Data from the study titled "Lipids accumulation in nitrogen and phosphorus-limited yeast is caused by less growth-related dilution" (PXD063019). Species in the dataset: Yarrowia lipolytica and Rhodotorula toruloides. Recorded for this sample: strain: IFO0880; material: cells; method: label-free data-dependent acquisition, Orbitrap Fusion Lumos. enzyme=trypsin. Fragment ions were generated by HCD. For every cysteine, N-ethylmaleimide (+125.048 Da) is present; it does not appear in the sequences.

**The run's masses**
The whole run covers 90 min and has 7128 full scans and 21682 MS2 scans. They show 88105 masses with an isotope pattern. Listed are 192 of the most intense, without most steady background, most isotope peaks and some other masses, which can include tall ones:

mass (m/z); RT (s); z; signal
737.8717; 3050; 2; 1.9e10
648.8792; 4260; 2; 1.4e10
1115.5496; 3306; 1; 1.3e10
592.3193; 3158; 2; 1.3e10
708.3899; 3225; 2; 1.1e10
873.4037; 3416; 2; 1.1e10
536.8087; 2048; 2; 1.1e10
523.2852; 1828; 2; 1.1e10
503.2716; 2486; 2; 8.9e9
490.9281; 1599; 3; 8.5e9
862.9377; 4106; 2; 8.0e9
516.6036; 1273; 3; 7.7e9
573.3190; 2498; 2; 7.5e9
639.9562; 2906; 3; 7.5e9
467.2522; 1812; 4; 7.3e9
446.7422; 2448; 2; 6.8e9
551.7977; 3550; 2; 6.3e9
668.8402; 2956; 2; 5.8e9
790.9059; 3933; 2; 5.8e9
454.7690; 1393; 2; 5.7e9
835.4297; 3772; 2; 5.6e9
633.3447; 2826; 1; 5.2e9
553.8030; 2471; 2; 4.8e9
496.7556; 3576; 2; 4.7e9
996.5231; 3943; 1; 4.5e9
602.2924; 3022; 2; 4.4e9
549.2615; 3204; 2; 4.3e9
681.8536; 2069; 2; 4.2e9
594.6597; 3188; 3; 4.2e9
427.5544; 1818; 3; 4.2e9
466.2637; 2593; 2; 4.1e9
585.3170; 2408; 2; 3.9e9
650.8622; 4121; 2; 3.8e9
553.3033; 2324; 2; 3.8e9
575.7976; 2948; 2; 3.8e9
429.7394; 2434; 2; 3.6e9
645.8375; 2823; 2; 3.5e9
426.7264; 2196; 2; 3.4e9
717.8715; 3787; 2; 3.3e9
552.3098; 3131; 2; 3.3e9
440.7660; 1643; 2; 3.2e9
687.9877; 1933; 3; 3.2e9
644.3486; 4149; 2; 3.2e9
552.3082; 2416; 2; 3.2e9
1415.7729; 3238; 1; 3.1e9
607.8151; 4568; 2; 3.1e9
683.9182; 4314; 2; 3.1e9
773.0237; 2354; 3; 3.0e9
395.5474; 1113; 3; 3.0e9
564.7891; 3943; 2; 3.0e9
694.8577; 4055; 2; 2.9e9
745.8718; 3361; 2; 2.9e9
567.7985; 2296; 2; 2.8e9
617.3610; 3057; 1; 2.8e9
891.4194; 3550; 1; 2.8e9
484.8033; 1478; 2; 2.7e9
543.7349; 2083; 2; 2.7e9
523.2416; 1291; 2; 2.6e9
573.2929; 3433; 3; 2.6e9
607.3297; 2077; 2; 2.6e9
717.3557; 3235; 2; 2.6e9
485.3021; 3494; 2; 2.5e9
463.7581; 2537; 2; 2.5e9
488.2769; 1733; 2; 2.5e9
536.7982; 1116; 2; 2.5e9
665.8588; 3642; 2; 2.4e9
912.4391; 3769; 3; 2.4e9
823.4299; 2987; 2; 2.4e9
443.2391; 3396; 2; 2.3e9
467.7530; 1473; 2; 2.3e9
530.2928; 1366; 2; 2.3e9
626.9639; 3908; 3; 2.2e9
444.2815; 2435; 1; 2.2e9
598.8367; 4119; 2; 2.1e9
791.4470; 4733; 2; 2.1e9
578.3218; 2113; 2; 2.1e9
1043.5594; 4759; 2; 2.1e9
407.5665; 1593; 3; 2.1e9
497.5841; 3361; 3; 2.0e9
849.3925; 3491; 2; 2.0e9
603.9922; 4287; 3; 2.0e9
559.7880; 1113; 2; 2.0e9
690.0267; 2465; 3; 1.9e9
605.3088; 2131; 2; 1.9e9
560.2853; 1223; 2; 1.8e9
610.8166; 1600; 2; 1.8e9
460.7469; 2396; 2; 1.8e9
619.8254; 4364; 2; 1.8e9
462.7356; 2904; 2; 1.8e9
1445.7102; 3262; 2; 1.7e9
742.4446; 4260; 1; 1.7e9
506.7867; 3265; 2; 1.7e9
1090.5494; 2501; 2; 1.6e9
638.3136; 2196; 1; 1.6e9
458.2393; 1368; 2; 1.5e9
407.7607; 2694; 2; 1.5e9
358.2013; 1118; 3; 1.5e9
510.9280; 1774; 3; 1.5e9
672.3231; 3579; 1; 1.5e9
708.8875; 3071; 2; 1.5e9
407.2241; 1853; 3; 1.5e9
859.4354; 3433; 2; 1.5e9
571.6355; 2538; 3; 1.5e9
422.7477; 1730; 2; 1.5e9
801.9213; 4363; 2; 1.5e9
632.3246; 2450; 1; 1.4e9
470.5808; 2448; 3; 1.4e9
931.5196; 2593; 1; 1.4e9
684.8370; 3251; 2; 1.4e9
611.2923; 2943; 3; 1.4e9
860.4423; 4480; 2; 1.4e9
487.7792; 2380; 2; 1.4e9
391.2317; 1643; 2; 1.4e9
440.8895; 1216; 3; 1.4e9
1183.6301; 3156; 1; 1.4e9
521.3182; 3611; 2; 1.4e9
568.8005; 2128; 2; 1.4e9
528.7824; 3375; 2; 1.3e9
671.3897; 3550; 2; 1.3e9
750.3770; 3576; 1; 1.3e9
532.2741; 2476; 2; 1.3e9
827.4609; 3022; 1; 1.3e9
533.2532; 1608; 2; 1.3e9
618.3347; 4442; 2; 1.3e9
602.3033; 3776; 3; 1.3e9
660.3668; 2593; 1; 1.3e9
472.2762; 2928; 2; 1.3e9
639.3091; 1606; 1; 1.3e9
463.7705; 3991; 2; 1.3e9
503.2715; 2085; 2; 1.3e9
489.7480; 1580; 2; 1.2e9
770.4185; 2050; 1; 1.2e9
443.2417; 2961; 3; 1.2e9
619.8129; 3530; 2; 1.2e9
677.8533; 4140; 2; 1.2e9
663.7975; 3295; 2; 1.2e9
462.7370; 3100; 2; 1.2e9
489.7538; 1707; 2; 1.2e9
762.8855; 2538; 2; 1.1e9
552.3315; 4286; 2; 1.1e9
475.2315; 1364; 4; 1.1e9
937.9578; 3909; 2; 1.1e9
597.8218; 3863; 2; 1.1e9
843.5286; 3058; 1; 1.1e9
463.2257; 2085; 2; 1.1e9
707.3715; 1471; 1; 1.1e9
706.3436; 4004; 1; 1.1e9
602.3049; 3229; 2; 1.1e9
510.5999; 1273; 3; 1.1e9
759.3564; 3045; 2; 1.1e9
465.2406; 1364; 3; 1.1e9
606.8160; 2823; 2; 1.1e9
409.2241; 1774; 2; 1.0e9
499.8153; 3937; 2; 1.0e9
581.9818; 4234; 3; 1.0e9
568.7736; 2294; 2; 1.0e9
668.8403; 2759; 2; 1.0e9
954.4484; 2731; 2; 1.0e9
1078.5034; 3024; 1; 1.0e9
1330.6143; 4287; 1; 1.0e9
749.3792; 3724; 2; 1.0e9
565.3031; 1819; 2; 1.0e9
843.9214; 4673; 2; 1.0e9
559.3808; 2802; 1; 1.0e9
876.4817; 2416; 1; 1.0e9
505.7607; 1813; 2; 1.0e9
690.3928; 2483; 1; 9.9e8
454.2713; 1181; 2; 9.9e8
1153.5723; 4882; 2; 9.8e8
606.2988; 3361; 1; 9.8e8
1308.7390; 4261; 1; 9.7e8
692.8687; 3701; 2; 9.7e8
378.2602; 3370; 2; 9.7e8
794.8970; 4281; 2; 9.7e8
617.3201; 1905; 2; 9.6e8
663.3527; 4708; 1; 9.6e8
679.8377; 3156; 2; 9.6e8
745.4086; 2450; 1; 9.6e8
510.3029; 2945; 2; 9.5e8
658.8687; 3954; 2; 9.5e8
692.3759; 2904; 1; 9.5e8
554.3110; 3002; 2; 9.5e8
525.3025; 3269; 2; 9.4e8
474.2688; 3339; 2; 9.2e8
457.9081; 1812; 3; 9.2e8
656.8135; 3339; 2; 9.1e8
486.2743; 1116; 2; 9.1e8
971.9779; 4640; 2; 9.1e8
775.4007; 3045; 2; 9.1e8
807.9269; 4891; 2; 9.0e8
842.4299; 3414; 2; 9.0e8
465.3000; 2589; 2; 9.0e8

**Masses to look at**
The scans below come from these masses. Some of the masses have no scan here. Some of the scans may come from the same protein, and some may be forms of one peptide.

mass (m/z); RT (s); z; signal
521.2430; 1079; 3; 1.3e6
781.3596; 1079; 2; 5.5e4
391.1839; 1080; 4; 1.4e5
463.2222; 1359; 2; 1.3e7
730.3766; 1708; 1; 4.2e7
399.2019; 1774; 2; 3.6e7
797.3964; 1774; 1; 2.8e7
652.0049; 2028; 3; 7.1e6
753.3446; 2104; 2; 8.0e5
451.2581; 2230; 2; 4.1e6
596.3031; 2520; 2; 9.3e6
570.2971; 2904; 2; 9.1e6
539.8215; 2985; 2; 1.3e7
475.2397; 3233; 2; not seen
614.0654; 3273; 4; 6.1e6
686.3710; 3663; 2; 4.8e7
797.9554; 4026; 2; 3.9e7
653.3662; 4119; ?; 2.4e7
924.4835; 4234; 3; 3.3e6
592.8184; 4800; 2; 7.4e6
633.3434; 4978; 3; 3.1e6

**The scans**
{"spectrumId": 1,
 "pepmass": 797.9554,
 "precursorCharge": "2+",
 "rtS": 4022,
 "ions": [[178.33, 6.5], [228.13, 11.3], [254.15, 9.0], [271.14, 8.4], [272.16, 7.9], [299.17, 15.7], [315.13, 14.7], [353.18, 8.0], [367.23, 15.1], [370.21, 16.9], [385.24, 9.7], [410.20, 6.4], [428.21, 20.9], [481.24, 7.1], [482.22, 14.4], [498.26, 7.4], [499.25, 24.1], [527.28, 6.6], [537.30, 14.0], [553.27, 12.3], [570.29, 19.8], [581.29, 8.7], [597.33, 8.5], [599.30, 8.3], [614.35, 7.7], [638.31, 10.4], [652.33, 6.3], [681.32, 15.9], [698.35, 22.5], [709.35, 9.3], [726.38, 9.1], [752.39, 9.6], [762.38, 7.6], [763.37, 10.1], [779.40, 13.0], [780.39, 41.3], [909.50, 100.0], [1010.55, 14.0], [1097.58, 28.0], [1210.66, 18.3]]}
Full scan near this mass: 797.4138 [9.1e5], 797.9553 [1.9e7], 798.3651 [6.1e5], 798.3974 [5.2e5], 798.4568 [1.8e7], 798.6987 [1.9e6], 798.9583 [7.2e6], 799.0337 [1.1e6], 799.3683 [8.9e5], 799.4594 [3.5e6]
Explained peaks: 909.50 (y9); 1097.58 (y11); 1210.66 (y12); 367.23 (b4-H2O); 1010.55 (y10); 385.24 (b4); 254.15 (b3-H2O); 272.16 (b3); 614.35 (y6)
Ranking:
1) AISILSTPPTPEVAAK (prob. 0.90)
Source protein: Selenoprotein O (FGENESH: predicted gene_1.331, A0A0K3C7L9)

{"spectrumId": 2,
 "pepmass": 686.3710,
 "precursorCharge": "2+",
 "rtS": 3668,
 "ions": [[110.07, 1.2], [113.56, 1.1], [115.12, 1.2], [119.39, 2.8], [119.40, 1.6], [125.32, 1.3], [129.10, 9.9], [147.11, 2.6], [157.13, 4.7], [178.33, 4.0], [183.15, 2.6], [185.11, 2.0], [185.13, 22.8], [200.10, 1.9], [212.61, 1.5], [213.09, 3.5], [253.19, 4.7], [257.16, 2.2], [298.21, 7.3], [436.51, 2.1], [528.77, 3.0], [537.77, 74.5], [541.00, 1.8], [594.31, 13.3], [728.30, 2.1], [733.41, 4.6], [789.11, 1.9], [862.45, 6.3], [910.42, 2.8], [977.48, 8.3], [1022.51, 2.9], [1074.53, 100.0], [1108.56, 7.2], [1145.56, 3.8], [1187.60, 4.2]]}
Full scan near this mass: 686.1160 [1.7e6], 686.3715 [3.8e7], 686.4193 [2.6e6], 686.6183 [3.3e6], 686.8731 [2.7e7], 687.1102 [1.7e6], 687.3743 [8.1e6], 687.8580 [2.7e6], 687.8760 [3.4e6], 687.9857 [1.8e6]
Explained peaks: 1074.53 (y10); 537.77 (y10++); 185.13 (b2); 594.31 (y11++); 129.10 (y1-H2O); 977.48 (y9); 298.21 (b3); 862.45 (y8); 157.13 (a2); 733.41 (y7); 1187.60 (y11); 213.09 (int. PD); 528.77 (y10-H2O++); 147.11 (y1)
Ranking:
1) LAIPDEGSEISIK (prob. 0.99)
Source protein: Ubiquitin-like domain-containing protein (FGENESH: predicted gene_17.10, A0A0K3CVG8)

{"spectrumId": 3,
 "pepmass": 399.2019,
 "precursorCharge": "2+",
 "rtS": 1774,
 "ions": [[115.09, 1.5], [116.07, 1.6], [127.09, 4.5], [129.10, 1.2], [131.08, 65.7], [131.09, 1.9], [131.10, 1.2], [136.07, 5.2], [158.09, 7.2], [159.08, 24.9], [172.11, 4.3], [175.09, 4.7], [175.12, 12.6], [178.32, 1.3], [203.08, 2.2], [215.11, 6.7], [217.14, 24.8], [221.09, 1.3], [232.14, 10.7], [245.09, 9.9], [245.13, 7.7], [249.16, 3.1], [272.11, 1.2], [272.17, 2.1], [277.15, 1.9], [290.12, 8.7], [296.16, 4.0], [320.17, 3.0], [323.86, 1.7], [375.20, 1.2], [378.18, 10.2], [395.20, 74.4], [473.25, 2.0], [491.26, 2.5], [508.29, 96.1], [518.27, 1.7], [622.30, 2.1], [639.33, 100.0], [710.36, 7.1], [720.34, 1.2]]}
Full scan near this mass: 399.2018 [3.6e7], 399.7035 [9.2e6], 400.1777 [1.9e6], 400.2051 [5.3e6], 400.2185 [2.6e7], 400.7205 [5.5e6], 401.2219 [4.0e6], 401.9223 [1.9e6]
Explained peaks: 639.33 (y5); 508.29 (y4); 395.20 (y3); 131.08 (a2); 159.08 (b2); 217.14 (int. ML-CO); 175.12 (y1); 232.14 (y2); 378.18 (y3-NH3); 290.12 (b3); 245.13 (int. ML); 158.09 (y1-NH3); 710.36 (y6); 215.11 (y2-NH3); 136.07 (Imm-Y); 175.09 (int. AM-CO); 249.16 (int. LY-CO); 320.17 (y5++); 491.26 (y4-NH3); 203.08 (int. AM); 622.30 (y5-NH3); 277.15 (int. LY); 221.09 (int. YG); 272.11 (b3-H2O)
Ranking:
1) SAMLYGR (prob. 0.99)
Source protein: Ubiquitin-like domain-containing protein (FGENESH: predicted gene_17.10, A0A0K3CVG8)

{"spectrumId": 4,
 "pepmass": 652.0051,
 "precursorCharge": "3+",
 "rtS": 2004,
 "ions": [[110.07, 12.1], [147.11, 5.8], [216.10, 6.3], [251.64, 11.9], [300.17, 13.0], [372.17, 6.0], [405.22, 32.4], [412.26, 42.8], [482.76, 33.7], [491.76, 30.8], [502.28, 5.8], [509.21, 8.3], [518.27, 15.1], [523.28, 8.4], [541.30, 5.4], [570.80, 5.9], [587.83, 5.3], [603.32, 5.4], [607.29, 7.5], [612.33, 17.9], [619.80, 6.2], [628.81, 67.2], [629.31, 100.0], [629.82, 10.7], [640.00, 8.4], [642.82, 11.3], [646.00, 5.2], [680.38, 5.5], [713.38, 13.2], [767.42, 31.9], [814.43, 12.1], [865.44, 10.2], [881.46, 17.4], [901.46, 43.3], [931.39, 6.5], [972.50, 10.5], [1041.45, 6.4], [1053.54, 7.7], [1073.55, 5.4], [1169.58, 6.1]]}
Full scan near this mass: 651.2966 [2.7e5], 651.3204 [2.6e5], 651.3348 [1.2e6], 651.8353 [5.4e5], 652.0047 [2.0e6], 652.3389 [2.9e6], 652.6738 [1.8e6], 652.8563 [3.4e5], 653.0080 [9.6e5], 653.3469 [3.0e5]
Explained peaks: 901.46 (y9); 412.26 (y4); 482.76 (b9-H2O++); 405.22 (b3); 767.42 (b7); 491.76 (b9++); 612.33 (y6); 881.46 (b8); 518.27 (b10-H2O++); 713.38 (y7); 300.17 (b5++); 814.43 (y8); 251.64 (b4++); 629.82 (y13++); 972.50 (y10); 1053.54 (b10); 216.10 (int. NT); 1169.58 (y12-H2O); 570.80 (b11++); 502.28 (b4); 147.11 (y1); 541.30 (y5); 1073.55 (y11); 646.00 (precursor-H2O+++)
Ranking:
1) RTFPPPANTASTTAEPPAK (prob. 0.99)
Source protein: Deoxyuridine 5'-triphosphate nucleotidohydrolase (FGENESH: predicted gene_1.30, A0A0K3C3K0)

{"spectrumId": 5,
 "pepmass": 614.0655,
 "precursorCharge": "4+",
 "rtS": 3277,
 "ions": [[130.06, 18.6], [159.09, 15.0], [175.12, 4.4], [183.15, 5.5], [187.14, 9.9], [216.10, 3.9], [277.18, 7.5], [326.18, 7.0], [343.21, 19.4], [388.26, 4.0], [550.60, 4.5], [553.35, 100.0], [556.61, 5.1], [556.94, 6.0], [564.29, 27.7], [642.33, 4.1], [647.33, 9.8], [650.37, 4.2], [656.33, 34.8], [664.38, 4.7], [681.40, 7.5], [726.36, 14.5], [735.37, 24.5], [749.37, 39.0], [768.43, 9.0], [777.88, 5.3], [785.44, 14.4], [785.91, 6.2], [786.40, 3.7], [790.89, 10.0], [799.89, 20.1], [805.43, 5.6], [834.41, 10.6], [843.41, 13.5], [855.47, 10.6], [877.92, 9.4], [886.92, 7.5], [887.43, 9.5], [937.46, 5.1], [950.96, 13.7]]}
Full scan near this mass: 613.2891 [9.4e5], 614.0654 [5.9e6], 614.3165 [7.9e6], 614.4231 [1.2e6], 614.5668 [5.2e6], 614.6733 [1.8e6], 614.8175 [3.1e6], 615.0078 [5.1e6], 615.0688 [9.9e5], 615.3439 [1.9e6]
Explained peaks: 553.35 (y5); 749.37 (b15++); 656.33 (b14++); 564.29 (b12++); 799.89 (b16++); 343.21 (y3); 159.09 (Imm-W); 950.96 (b19++); 843.41 (b17++); 834.41 (b17-H2O++); 855.47 (y8); 790.89 (b16-H2O++); 647.33 (b14-H2O++); 887.43 (b18++ M+1); 877.92 (b18-H2O++); 768.43 (y7); 277.18 (y5++); 681.40 (y6); 886.92 (b18++); 326.18 (y3-NH3); 664.38 (y6-NH3); 175.12 (y1); 216.10 (int. SQ)
Ranking:
1) RGGGGGFGDRPLPSWTSSQPIPAR (prob. 0.90)
Source protein: BY PROTMAP: gi|472587300|gb|EMS24799.1| AAA family ATPase [Rhodosporidium toruloides NP11] gi|647401227|emb|CDR47317.1| RHTO0S14e02102g1_1 [Rhodosporidium toruloides] (FGENESH: predicted gene_2.587, A0A0K3CA80)

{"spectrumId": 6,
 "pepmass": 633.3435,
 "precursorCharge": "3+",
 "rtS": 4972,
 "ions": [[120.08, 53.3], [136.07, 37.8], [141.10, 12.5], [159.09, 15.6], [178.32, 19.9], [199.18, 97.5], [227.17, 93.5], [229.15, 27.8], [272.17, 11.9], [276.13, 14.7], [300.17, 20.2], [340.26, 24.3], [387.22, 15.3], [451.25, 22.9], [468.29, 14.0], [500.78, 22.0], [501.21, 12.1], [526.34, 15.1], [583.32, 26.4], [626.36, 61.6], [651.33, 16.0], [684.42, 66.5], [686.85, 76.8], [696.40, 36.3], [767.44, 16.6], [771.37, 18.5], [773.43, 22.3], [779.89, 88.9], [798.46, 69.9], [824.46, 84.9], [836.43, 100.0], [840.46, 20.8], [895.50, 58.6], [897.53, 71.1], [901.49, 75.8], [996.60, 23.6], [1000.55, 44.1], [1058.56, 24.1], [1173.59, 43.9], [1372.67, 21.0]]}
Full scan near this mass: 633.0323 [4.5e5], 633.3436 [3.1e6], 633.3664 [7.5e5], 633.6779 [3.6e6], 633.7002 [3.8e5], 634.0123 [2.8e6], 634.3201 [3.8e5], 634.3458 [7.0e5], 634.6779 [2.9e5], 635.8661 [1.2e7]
Explained peaks: 836.43 (y15++); 199.18 (a2); 227.17 (b2); 779.89 (y14++); 824.46 (y8); 686.85 (y13++); 895.50 (y9); 1173.59 (y11); 136.07 (Imm-Y); 696.40 (y6); 583.32 (y5); 340.26 (b3); 1058.56 (y10); 1372.67 (y13); 840.46 (b7); 300.17 (int. LW); 771.37 (y14-NH3++); 767.44 (y7); 651.33 (y12++); 159.09 (Imm-W); 526.34 (b4); 468.29 (y4); 501.21 (int. WAQD); 272.17 (int. LW-CO)
Ranking:
1) LLLWAQDYAGALDAHLK (prob. 0.99)
Source protein: Uncharacterized protein (AAT19DRAFT_10426, A0A2T0A0L4)
Probable second peptide in the scan: RVLAGEFQVVNPWLLR (3+), giving 626.36 (b6); 684.42 (y5); 773.43 (b7); 798.46 (y6); 897.53 (y7); 901.49 (b8); 996.60 (y8); 1000.55 (b9)

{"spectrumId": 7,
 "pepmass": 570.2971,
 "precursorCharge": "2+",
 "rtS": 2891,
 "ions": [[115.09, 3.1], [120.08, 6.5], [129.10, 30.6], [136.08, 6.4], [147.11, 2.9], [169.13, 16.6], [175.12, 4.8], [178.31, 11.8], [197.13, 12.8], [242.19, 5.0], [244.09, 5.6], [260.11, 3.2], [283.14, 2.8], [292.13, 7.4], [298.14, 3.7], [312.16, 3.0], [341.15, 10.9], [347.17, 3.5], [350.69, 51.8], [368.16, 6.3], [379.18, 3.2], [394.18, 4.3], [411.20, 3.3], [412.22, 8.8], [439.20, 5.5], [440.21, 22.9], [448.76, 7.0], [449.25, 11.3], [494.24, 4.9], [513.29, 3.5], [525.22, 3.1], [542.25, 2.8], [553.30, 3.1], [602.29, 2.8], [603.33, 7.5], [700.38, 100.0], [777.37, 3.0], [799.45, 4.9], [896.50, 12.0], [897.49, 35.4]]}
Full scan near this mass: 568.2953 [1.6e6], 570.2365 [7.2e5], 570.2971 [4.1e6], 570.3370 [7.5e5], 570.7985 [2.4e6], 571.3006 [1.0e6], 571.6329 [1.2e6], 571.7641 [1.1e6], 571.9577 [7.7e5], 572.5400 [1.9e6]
Explained peaks: 700.38 (y6); 350.69 (y6++); 440.21 (b5); 169.13 (int. PV-CO); 197.13 (int. PV); 896.50 (y8); 341.15 (b4); 412.22 (a5); 603.33 (y5); 448.76 (y8++); 244.09 (b3); 799.45 (y7); 175.12 (y1); 312.16 (int. DPV)
Ranking:
1) AGDPVPPSMLR (prob. 0.95)
Source protein: Selenoprotein O (FGENESH: predicted gene_1.331, A0A0K3C7L9)

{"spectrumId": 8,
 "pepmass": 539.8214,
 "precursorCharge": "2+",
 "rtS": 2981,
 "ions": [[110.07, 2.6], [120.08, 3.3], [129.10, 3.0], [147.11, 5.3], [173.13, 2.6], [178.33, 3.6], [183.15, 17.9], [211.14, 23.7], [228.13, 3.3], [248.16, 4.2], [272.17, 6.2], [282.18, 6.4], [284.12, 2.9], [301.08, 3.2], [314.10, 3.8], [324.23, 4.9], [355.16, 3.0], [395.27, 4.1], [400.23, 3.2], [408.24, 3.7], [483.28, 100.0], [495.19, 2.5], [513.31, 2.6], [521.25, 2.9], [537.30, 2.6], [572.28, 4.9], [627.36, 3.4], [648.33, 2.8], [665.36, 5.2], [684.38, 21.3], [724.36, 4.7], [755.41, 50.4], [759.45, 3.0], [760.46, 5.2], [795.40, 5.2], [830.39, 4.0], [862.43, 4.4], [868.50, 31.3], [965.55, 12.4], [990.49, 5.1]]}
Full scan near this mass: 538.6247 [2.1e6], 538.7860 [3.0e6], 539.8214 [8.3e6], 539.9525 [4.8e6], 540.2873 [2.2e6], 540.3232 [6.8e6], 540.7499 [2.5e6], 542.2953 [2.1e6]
Explained peaks: 483.28 (y9++); 755.41 (y7); 868.50 (y8); 211.14 (b2); 684.38 (y6); 183.15 (a2); 965.55 (y9); 282.18 (int. PLA); 272.17 (y2); 324.23 (b3); 395.27 (b4); 627.36 (y5); 228.13 (int. NL); 400.23 (y3); 513.31 (y4)
Ranking:
1) IPLAGNLQPR (prob. 0.99)
Source protein: Ubiquitin carboxyl-terminal hydrolase (AAT19DRAFT_16171, A0A2T0A5X8)

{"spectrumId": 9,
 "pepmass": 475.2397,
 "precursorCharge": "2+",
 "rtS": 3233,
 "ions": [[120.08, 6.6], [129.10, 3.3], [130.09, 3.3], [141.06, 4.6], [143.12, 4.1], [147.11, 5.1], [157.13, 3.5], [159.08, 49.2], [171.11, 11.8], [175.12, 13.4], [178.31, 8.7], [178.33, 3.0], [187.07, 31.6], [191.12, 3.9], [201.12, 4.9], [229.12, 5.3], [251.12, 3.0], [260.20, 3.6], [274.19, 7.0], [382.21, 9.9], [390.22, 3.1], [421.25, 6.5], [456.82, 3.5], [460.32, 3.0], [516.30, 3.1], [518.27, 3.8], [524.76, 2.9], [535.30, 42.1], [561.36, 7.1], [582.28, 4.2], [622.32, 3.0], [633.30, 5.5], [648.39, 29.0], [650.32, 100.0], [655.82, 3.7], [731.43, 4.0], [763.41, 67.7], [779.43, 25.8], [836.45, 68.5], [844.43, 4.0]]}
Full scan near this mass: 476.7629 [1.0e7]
Explained peaks: 650.32 (y5); 763.41 (y6); 159.08 (a2); 535.30 (y4); 187.07 (b2); 175.12 (y1); 382.21 (y6++); 274.19 (y2); 120.08 (Imm-F); 421.25 (y3); 633.30 (y5-NH3); 229.12 (int. LD); 201.12 (int. LD-CO); 518.27 (y4-NH3)
Ranking:
1) DALDNFVR (prob. 0.98)
Source protein: Ubiquitin carboxyl-terminal hydrolase (AAT19DRAFT_16171, A0A2T0A5X8)

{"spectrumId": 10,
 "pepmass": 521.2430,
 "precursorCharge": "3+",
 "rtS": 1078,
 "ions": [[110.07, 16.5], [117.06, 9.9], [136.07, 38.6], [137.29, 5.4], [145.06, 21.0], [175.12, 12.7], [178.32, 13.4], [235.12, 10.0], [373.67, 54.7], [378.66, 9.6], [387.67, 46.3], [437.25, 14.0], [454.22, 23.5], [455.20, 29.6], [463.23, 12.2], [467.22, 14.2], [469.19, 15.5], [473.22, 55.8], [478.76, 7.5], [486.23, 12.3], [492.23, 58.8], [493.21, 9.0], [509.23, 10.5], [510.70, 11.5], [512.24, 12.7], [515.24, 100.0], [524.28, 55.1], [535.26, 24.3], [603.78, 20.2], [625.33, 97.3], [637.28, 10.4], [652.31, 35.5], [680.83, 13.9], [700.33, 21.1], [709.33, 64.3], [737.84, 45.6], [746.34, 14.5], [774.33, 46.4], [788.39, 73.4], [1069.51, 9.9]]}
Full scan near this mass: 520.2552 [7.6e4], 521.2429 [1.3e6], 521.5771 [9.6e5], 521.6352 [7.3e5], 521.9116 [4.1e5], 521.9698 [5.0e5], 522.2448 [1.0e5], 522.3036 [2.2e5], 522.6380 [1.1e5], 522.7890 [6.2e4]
Explained peaks: 515.24 (precursor-H2O+++); 625.33 (y5); 788.39 (y6); 709.33 (y13++); 492.23 (y14+++); 473.22 (y13+++); 524.28 (y4); 774.33 (b9); 387.67 (b9++); 737.84 (y14++); 136.07 (Imm-Y); 652.31 (y11++); 535.26 (y9++); 454.22 (y7-H2O++); 700.33 (y13-H2O++); 145.06 (b2); 603.78 (y10++); 110.07 (Imm-H); 469.19 (b10++); 437.25 (y3); 680.83 (y12++); 175.12 (y1); 463.23 (y7++); 235.12 (int. PH); 117.06 (a2); 1069.51 (y9); 378.66 (b9-H2O++); 493.21 (b6)
Ranking:
1) SGGGPHSGHYTSYVR (prob. 0.99)
Source protein: Ubiquitin carboxyl-terminal hydrolase (AAT19DRAFT_16171, A0A2T0A5X8)

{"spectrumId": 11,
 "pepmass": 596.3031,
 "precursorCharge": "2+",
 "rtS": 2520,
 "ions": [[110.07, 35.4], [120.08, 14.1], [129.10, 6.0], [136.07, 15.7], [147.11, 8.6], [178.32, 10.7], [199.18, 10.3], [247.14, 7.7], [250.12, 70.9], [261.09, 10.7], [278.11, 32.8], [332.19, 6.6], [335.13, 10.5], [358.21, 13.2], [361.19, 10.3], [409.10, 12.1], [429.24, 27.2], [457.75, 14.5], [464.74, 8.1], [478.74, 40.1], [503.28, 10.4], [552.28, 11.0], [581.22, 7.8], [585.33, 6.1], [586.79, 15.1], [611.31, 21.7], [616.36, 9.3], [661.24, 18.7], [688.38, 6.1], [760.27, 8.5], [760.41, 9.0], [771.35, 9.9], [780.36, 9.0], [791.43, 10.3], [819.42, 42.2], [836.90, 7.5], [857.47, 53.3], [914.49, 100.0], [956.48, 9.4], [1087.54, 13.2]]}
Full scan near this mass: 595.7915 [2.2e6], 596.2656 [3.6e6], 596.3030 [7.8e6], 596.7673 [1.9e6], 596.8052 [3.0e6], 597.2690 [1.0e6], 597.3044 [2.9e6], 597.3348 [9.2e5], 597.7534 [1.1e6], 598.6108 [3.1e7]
Explained peaks: 914.49 (y10); 250.12 (a2); 857.47 (y9); 278.11 (b2); 429.24 (y9++); 136.07 (Imm-Y); 457.75 (y10++); 261.09 (b2-NH3); 335.13 (b3); 503.28 (y5); 616.36 (y6); 760.41 (y8); 147.11 (y1); 129.10 (y1-H2O)
Ranking:
1) NYGPGSLGEAVK (prob. 0.99)
Source protein: BY PROTMAP: gi|472585705|gb|EMS23256.1| sphingomyelin phosphodiesterase [Rhodosporidium toruloides NP11] gi|647400608|emb|CDR46236.1| RHTO0S12e01882g1_1 [Rhodosporidium toruloides] (FGENESH: predicted gene_14.176, A0A0K3CQL2)

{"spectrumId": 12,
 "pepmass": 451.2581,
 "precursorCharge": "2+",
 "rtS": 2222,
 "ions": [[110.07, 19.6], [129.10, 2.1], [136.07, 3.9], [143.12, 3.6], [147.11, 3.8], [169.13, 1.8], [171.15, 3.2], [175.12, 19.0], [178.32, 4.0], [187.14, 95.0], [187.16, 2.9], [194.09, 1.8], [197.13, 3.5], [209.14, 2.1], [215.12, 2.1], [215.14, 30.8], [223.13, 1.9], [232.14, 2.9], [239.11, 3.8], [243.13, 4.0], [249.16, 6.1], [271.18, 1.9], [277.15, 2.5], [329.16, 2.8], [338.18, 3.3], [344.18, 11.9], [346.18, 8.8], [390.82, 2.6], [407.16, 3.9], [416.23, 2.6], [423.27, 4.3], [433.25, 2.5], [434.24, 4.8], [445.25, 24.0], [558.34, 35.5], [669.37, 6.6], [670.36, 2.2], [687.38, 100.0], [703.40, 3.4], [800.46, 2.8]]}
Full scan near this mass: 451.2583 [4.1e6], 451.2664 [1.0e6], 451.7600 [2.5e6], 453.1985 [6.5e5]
Explained peaks: 687.38 (y6); 187.14 (a2); 558.34 (y5); 215.14 (b2); 445.25 (y4); 175.12 (y1); 344.18 (b3); 346.18 (y3); 669.37 (y6-H2O); 243.13 (int. LE); 197.13 (b2-H2O); 232.14 (y2); 800.46 (y7); 329.16 (y3-NH3); 223.13 (y4++)
Ranking:
1) TLEIVNGR (prob. 0.99)
Source protein: MutS domain V-domain containing protein (AAT19DRAFT_14548, A0A2T0A858)

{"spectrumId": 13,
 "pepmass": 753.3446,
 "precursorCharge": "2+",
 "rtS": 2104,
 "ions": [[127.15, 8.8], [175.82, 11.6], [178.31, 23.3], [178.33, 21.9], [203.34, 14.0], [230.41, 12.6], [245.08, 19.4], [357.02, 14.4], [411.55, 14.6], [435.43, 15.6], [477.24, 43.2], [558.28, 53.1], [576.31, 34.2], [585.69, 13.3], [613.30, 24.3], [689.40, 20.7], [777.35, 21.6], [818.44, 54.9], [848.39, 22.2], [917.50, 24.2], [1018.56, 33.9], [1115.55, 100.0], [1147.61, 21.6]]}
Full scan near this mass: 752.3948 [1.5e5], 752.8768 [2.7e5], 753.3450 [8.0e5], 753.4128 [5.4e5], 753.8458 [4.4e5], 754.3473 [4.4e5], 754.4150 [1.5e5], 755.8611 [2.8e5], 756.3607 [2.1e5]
Explained peaks: nothing assigned
Ranking: not identified

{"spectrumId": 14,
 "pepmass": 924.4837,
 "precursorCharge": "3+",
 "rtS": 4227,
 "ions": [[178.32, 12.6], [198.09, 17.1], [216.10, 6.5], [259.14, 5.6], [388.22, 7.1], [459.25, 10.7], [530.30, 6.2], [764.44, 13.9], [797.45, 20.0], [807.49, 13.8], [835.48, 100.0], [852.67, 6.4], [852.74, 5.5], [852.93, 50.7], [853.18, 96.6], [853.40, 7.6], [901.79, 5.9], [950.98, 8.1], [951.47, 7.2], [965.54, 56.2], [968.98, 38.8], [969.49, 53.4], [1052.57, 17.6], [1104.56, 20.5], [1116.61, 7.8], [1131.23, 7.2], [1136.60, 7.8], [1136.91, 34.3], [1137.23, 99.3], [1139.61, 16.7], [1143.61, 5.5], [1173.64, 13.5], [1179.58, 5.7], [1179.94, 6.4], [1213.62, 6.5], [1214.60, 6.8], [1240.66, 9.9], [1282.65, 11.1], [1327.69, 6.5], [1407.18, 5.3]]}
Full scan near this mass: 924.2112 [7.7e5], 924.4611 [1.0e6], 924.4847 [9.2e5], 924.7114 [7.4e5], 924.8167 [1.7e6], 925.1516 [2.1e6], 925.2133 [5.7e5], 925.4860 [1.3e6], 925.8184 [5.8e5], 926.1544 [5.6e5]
Explained peaks: 835.48 (b7); 965.54 (y11); 969.49 (y22++ M+1); 968.98 (y22++); 797.45 (y9); 1052.57 (y12); 1139.61 (y13); 764.44 (b6); 807.49 (a7); 1173.64 (b11); 459.25 (y5); 1240.66 (y14); 1116.61 (b10); 388.22 (y4); 1327.69 (y15); 530.30 (y6)
Ranking:
1) RLFSIFAPPSGPSSSTSSPAPAVAAGPSK (prob. 0.90)
Source protein: BY PROTMAP: gi|472587300|gb|EMS24799.1| AAA family ATPase [Rhodosporidium toruloides NP11] gi|647401227|emb|CDR47317.1| RHTO0S14e02102g1_1 [Rhodosporidium toruloides] (FGENESH: predicted gene_2.587, A0A0K3CA80)

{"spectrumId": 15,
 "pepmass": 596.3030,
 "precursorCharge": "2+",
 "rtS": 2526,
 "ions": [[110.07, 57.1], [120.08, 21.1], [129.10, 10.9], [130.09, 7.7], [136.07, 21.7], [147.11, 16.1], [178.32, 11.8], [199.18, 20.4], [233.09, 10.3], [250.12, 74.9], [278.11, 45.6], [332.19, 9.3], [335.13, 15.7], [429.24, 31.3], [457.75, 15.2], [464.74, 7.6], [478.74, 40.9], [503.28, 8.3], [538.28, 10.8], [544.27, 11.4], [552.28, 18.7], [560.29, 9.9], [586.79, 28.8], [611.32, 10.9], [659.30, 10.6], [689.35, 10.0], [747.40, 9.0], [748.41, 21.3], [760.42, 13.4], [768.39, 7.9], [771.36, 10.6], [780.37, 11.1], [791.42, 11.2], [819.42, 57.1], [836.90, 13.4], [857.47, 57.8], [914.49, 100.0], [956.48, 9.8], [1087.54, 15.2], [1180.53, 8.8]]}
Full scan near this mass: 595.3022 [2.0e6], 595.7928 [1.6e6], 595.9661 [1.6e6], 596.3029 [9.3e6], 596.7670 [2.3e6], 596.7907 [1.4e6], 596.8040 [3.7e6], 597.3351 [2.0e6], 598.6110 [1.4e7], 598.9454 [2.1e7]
The same precursor as scan 11 and at about the same time. Shared peaks include that scan's b3, y1, y5, y8, y9, y9++, y10 and y10++.
Explained peaks: 914.49 (y10); 250.12 (a2); 857.47 (y9); 278.11 (b2); 429.24 (y9++); 136.07 (Imm-Y); 147.11 (y1); 335.13 (b3); 457.75 (y10++); 760.42 (y8); 129.10 (y1-H2O); 503.28 (y5); 130.09 (y1-NH3)
Ranking:
1) NYGPGSLGEAVK (prob. 0.90)
Source protein: BY PROTMAP: gi|472585705|gb|EMS23256.1| sphingomyelin phosphodiesterase [Rhodosporidium toruloides NP11] gi|647400608|emb|CDR46236.1| RHTO0S12e01882g1_1 [Rhodosporidium toruloides] (FGENESH: predicted gene_14.176, A0A0K3CQL2)

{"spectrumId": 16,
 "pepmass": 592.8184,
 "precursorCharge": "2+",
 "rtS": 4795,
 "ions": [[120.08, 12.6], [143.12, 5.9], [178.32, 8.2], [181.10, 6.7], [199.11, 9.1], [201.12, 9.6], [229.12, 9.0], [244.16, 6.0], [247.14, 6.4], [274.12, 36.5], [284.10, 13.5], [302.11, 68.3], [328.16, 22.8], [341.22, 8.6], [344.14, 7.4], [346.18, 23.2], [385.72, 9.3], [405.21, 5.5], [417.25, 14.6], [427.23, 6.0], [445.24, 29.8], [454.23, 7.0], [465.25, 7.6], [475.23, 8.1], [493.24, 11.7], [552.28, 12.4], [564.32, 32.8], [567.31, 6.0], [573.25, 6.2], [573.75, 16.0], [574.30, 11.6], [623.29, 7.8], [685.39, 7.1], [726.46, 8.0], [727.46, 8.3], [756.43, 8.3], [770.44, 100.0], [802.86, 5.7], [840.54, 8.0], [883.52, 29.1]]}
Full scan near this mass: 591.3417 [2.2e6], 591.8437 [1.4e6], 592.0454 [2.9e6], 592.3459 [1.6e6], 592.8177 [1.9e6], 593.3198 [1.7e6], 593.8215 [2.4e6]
Explained peaks: 770.44 (y7); 302.11 (b2); 274.12 (a2); 883.52 (y8); 284.10 (b2-H2O); 385.72 (y7++); 454.23 (int. PNLE); 567.31 (int. PNLEL)
Ranking:
1) DWLPNLELGK (prob. 0.60)
Source protein: Selenoprotein O (FGENESH: predicted gene_1.331, A0A0K3C7L9), if the peptide is right

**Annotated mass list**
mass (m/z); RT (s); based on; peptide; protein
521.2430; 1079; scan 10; SGGGPHSGHYTSYVR; Ubiquitin carboxyl-terminal hydrolase (A0A2T0A5X8)
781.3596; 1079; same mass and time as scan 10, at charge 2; SGGGPHSGHYTSYVR; Ubiquitin carboxyl-terminal hydrolase (A0A2T0A5X8)
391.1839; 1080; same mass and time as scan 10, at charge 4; SGGGPHSGHYTSYVR; Ubiquitin carboxyl-terminal hydrolase (A0A2T0A5X8)
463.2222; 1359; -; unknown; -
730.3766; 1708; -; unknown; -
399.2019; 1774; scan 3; SAMLYGR; Ubiquitin-like domain-containing protein (A0A0K3CVG8)
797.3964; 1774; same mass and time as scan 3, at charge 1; SAMLYGR; Ubiquitin-like domain-containing protein (A0A0K3CVG8)
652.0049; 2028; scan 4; RTFPPPANTASTTAEPPAK; Deoxyuridine 5'-triphosphate nucleotidohydrolase (A0A0K3C3K0)
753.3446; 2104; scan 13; unknown; -
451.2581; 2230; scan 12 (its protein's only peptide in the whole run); TLEIVNGR; MutS domain V-domain containing protein (A0A2T0A858) (rests on one peptide)
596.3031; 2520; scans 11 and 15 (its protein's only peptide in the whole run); NYGPGSLGEAVK; BY PROTMAP: gi|472585705|gb|EMS23256.1| sphingomyelin phosphodiesterase [Rhodosporidium toruloides NP11] gi|647400608|emb|CDR46236.1| RHTO0S12e01882g1_1 [Rhodosporidium toruloides] (A0A0K3CQL2) (rests on one peptide)
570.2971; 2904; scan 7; AGDPVPPSMLR; Selenoprotein O (A0A0K3C7L9)
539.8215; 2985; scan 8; IPLAGNLQPR; Ubiquitin carboxyl-terminal hydrolase (A0A2T0A5X8)
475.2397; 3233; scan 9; DALDNFVR; Ubiquitin carboxyl-terminal hydrolase (A0A2T0A5X8)
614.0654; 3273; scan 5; RGGGGGFGDRPLPSWTSSQPIPAR; BY PROTMAP: gi|472587300|gb|EMS24799.1| AAA family ATPase [Rhodosporidium toruloides NP11] gi|647401227|emb|CDR47317.1| RHTO0S14e02102g1_1 [Rhodosporidium toruloides] (A0A0K3CA80)
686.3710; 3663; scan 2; LAIPDEGSEISIK; Ubiquitin-like domain-containing protein (A0A0K3CVG8)
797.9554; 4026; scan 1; AISILSTPPTPEVAAK; Selenoprotein O (A0A0K3C7L9)
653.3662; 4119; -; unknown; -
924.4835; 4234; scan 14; RLFSIFAPPSGPSSSTSSPAPAVAAGPSK; BY PROTMAP: gi|472587300|gb|EMS24799.1| AAA family ATPase [Rhodosporidium toruloides NP11] gi|647401227|emb|CDR47317.1| RHTO0S14e02102g1_1 [Rhodosporidium toruloides] (A0A0K3CA80)
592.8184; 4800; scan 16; DWLPNLELGK (uncertain); Selenoprotein O (A0A0K3C7L9), if the peptide is right
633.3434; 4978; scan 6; LLLWAQDYAGALDAHLK; Uncharacterized protein (A0A2T0A0L4)

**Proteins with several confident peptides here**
- Scans 1 and 7: 2 peptides of Selenoprotein O (FGENESH: predicted gene_1.331, A0A0K3C7L9). These scans cover residues 57-67 and 242-257 of its 722 residues. Scan 16 may belong here too.
- Scans 2 and 3: 2 peptides of Ubiquitin-like domain-containing protein (FGENESH: predicted gene_17.10, A0A0K3CVG8). These scans cover residues 36-48 and 120-126 of its 331 residues.
- Scans 5 and 14: 2 peptides of BY PROTMAP: gi|472587300|gb|EMS24799.1| AAA family ATPase [Rhodosporidium toruloides NP11] gi|647401227|emb|CDR47317.1| RHTO0S14e02102g1_1 [Rhodosporidium toruloides] (FGENESH: predicted gene_2.587, A0A0K3CA80). These scans cover residues 23-51 and 725-748 of its 1032 residues.
- Scans 8, 9 and 10: 3 peptides of Ubiquitin carboxyl-terminal hydrolase (AAT19DRAFT_16171, A0A2T0A5X8). These scans cover residues 301-308, 390-404 and 626-635 of its 656 residues.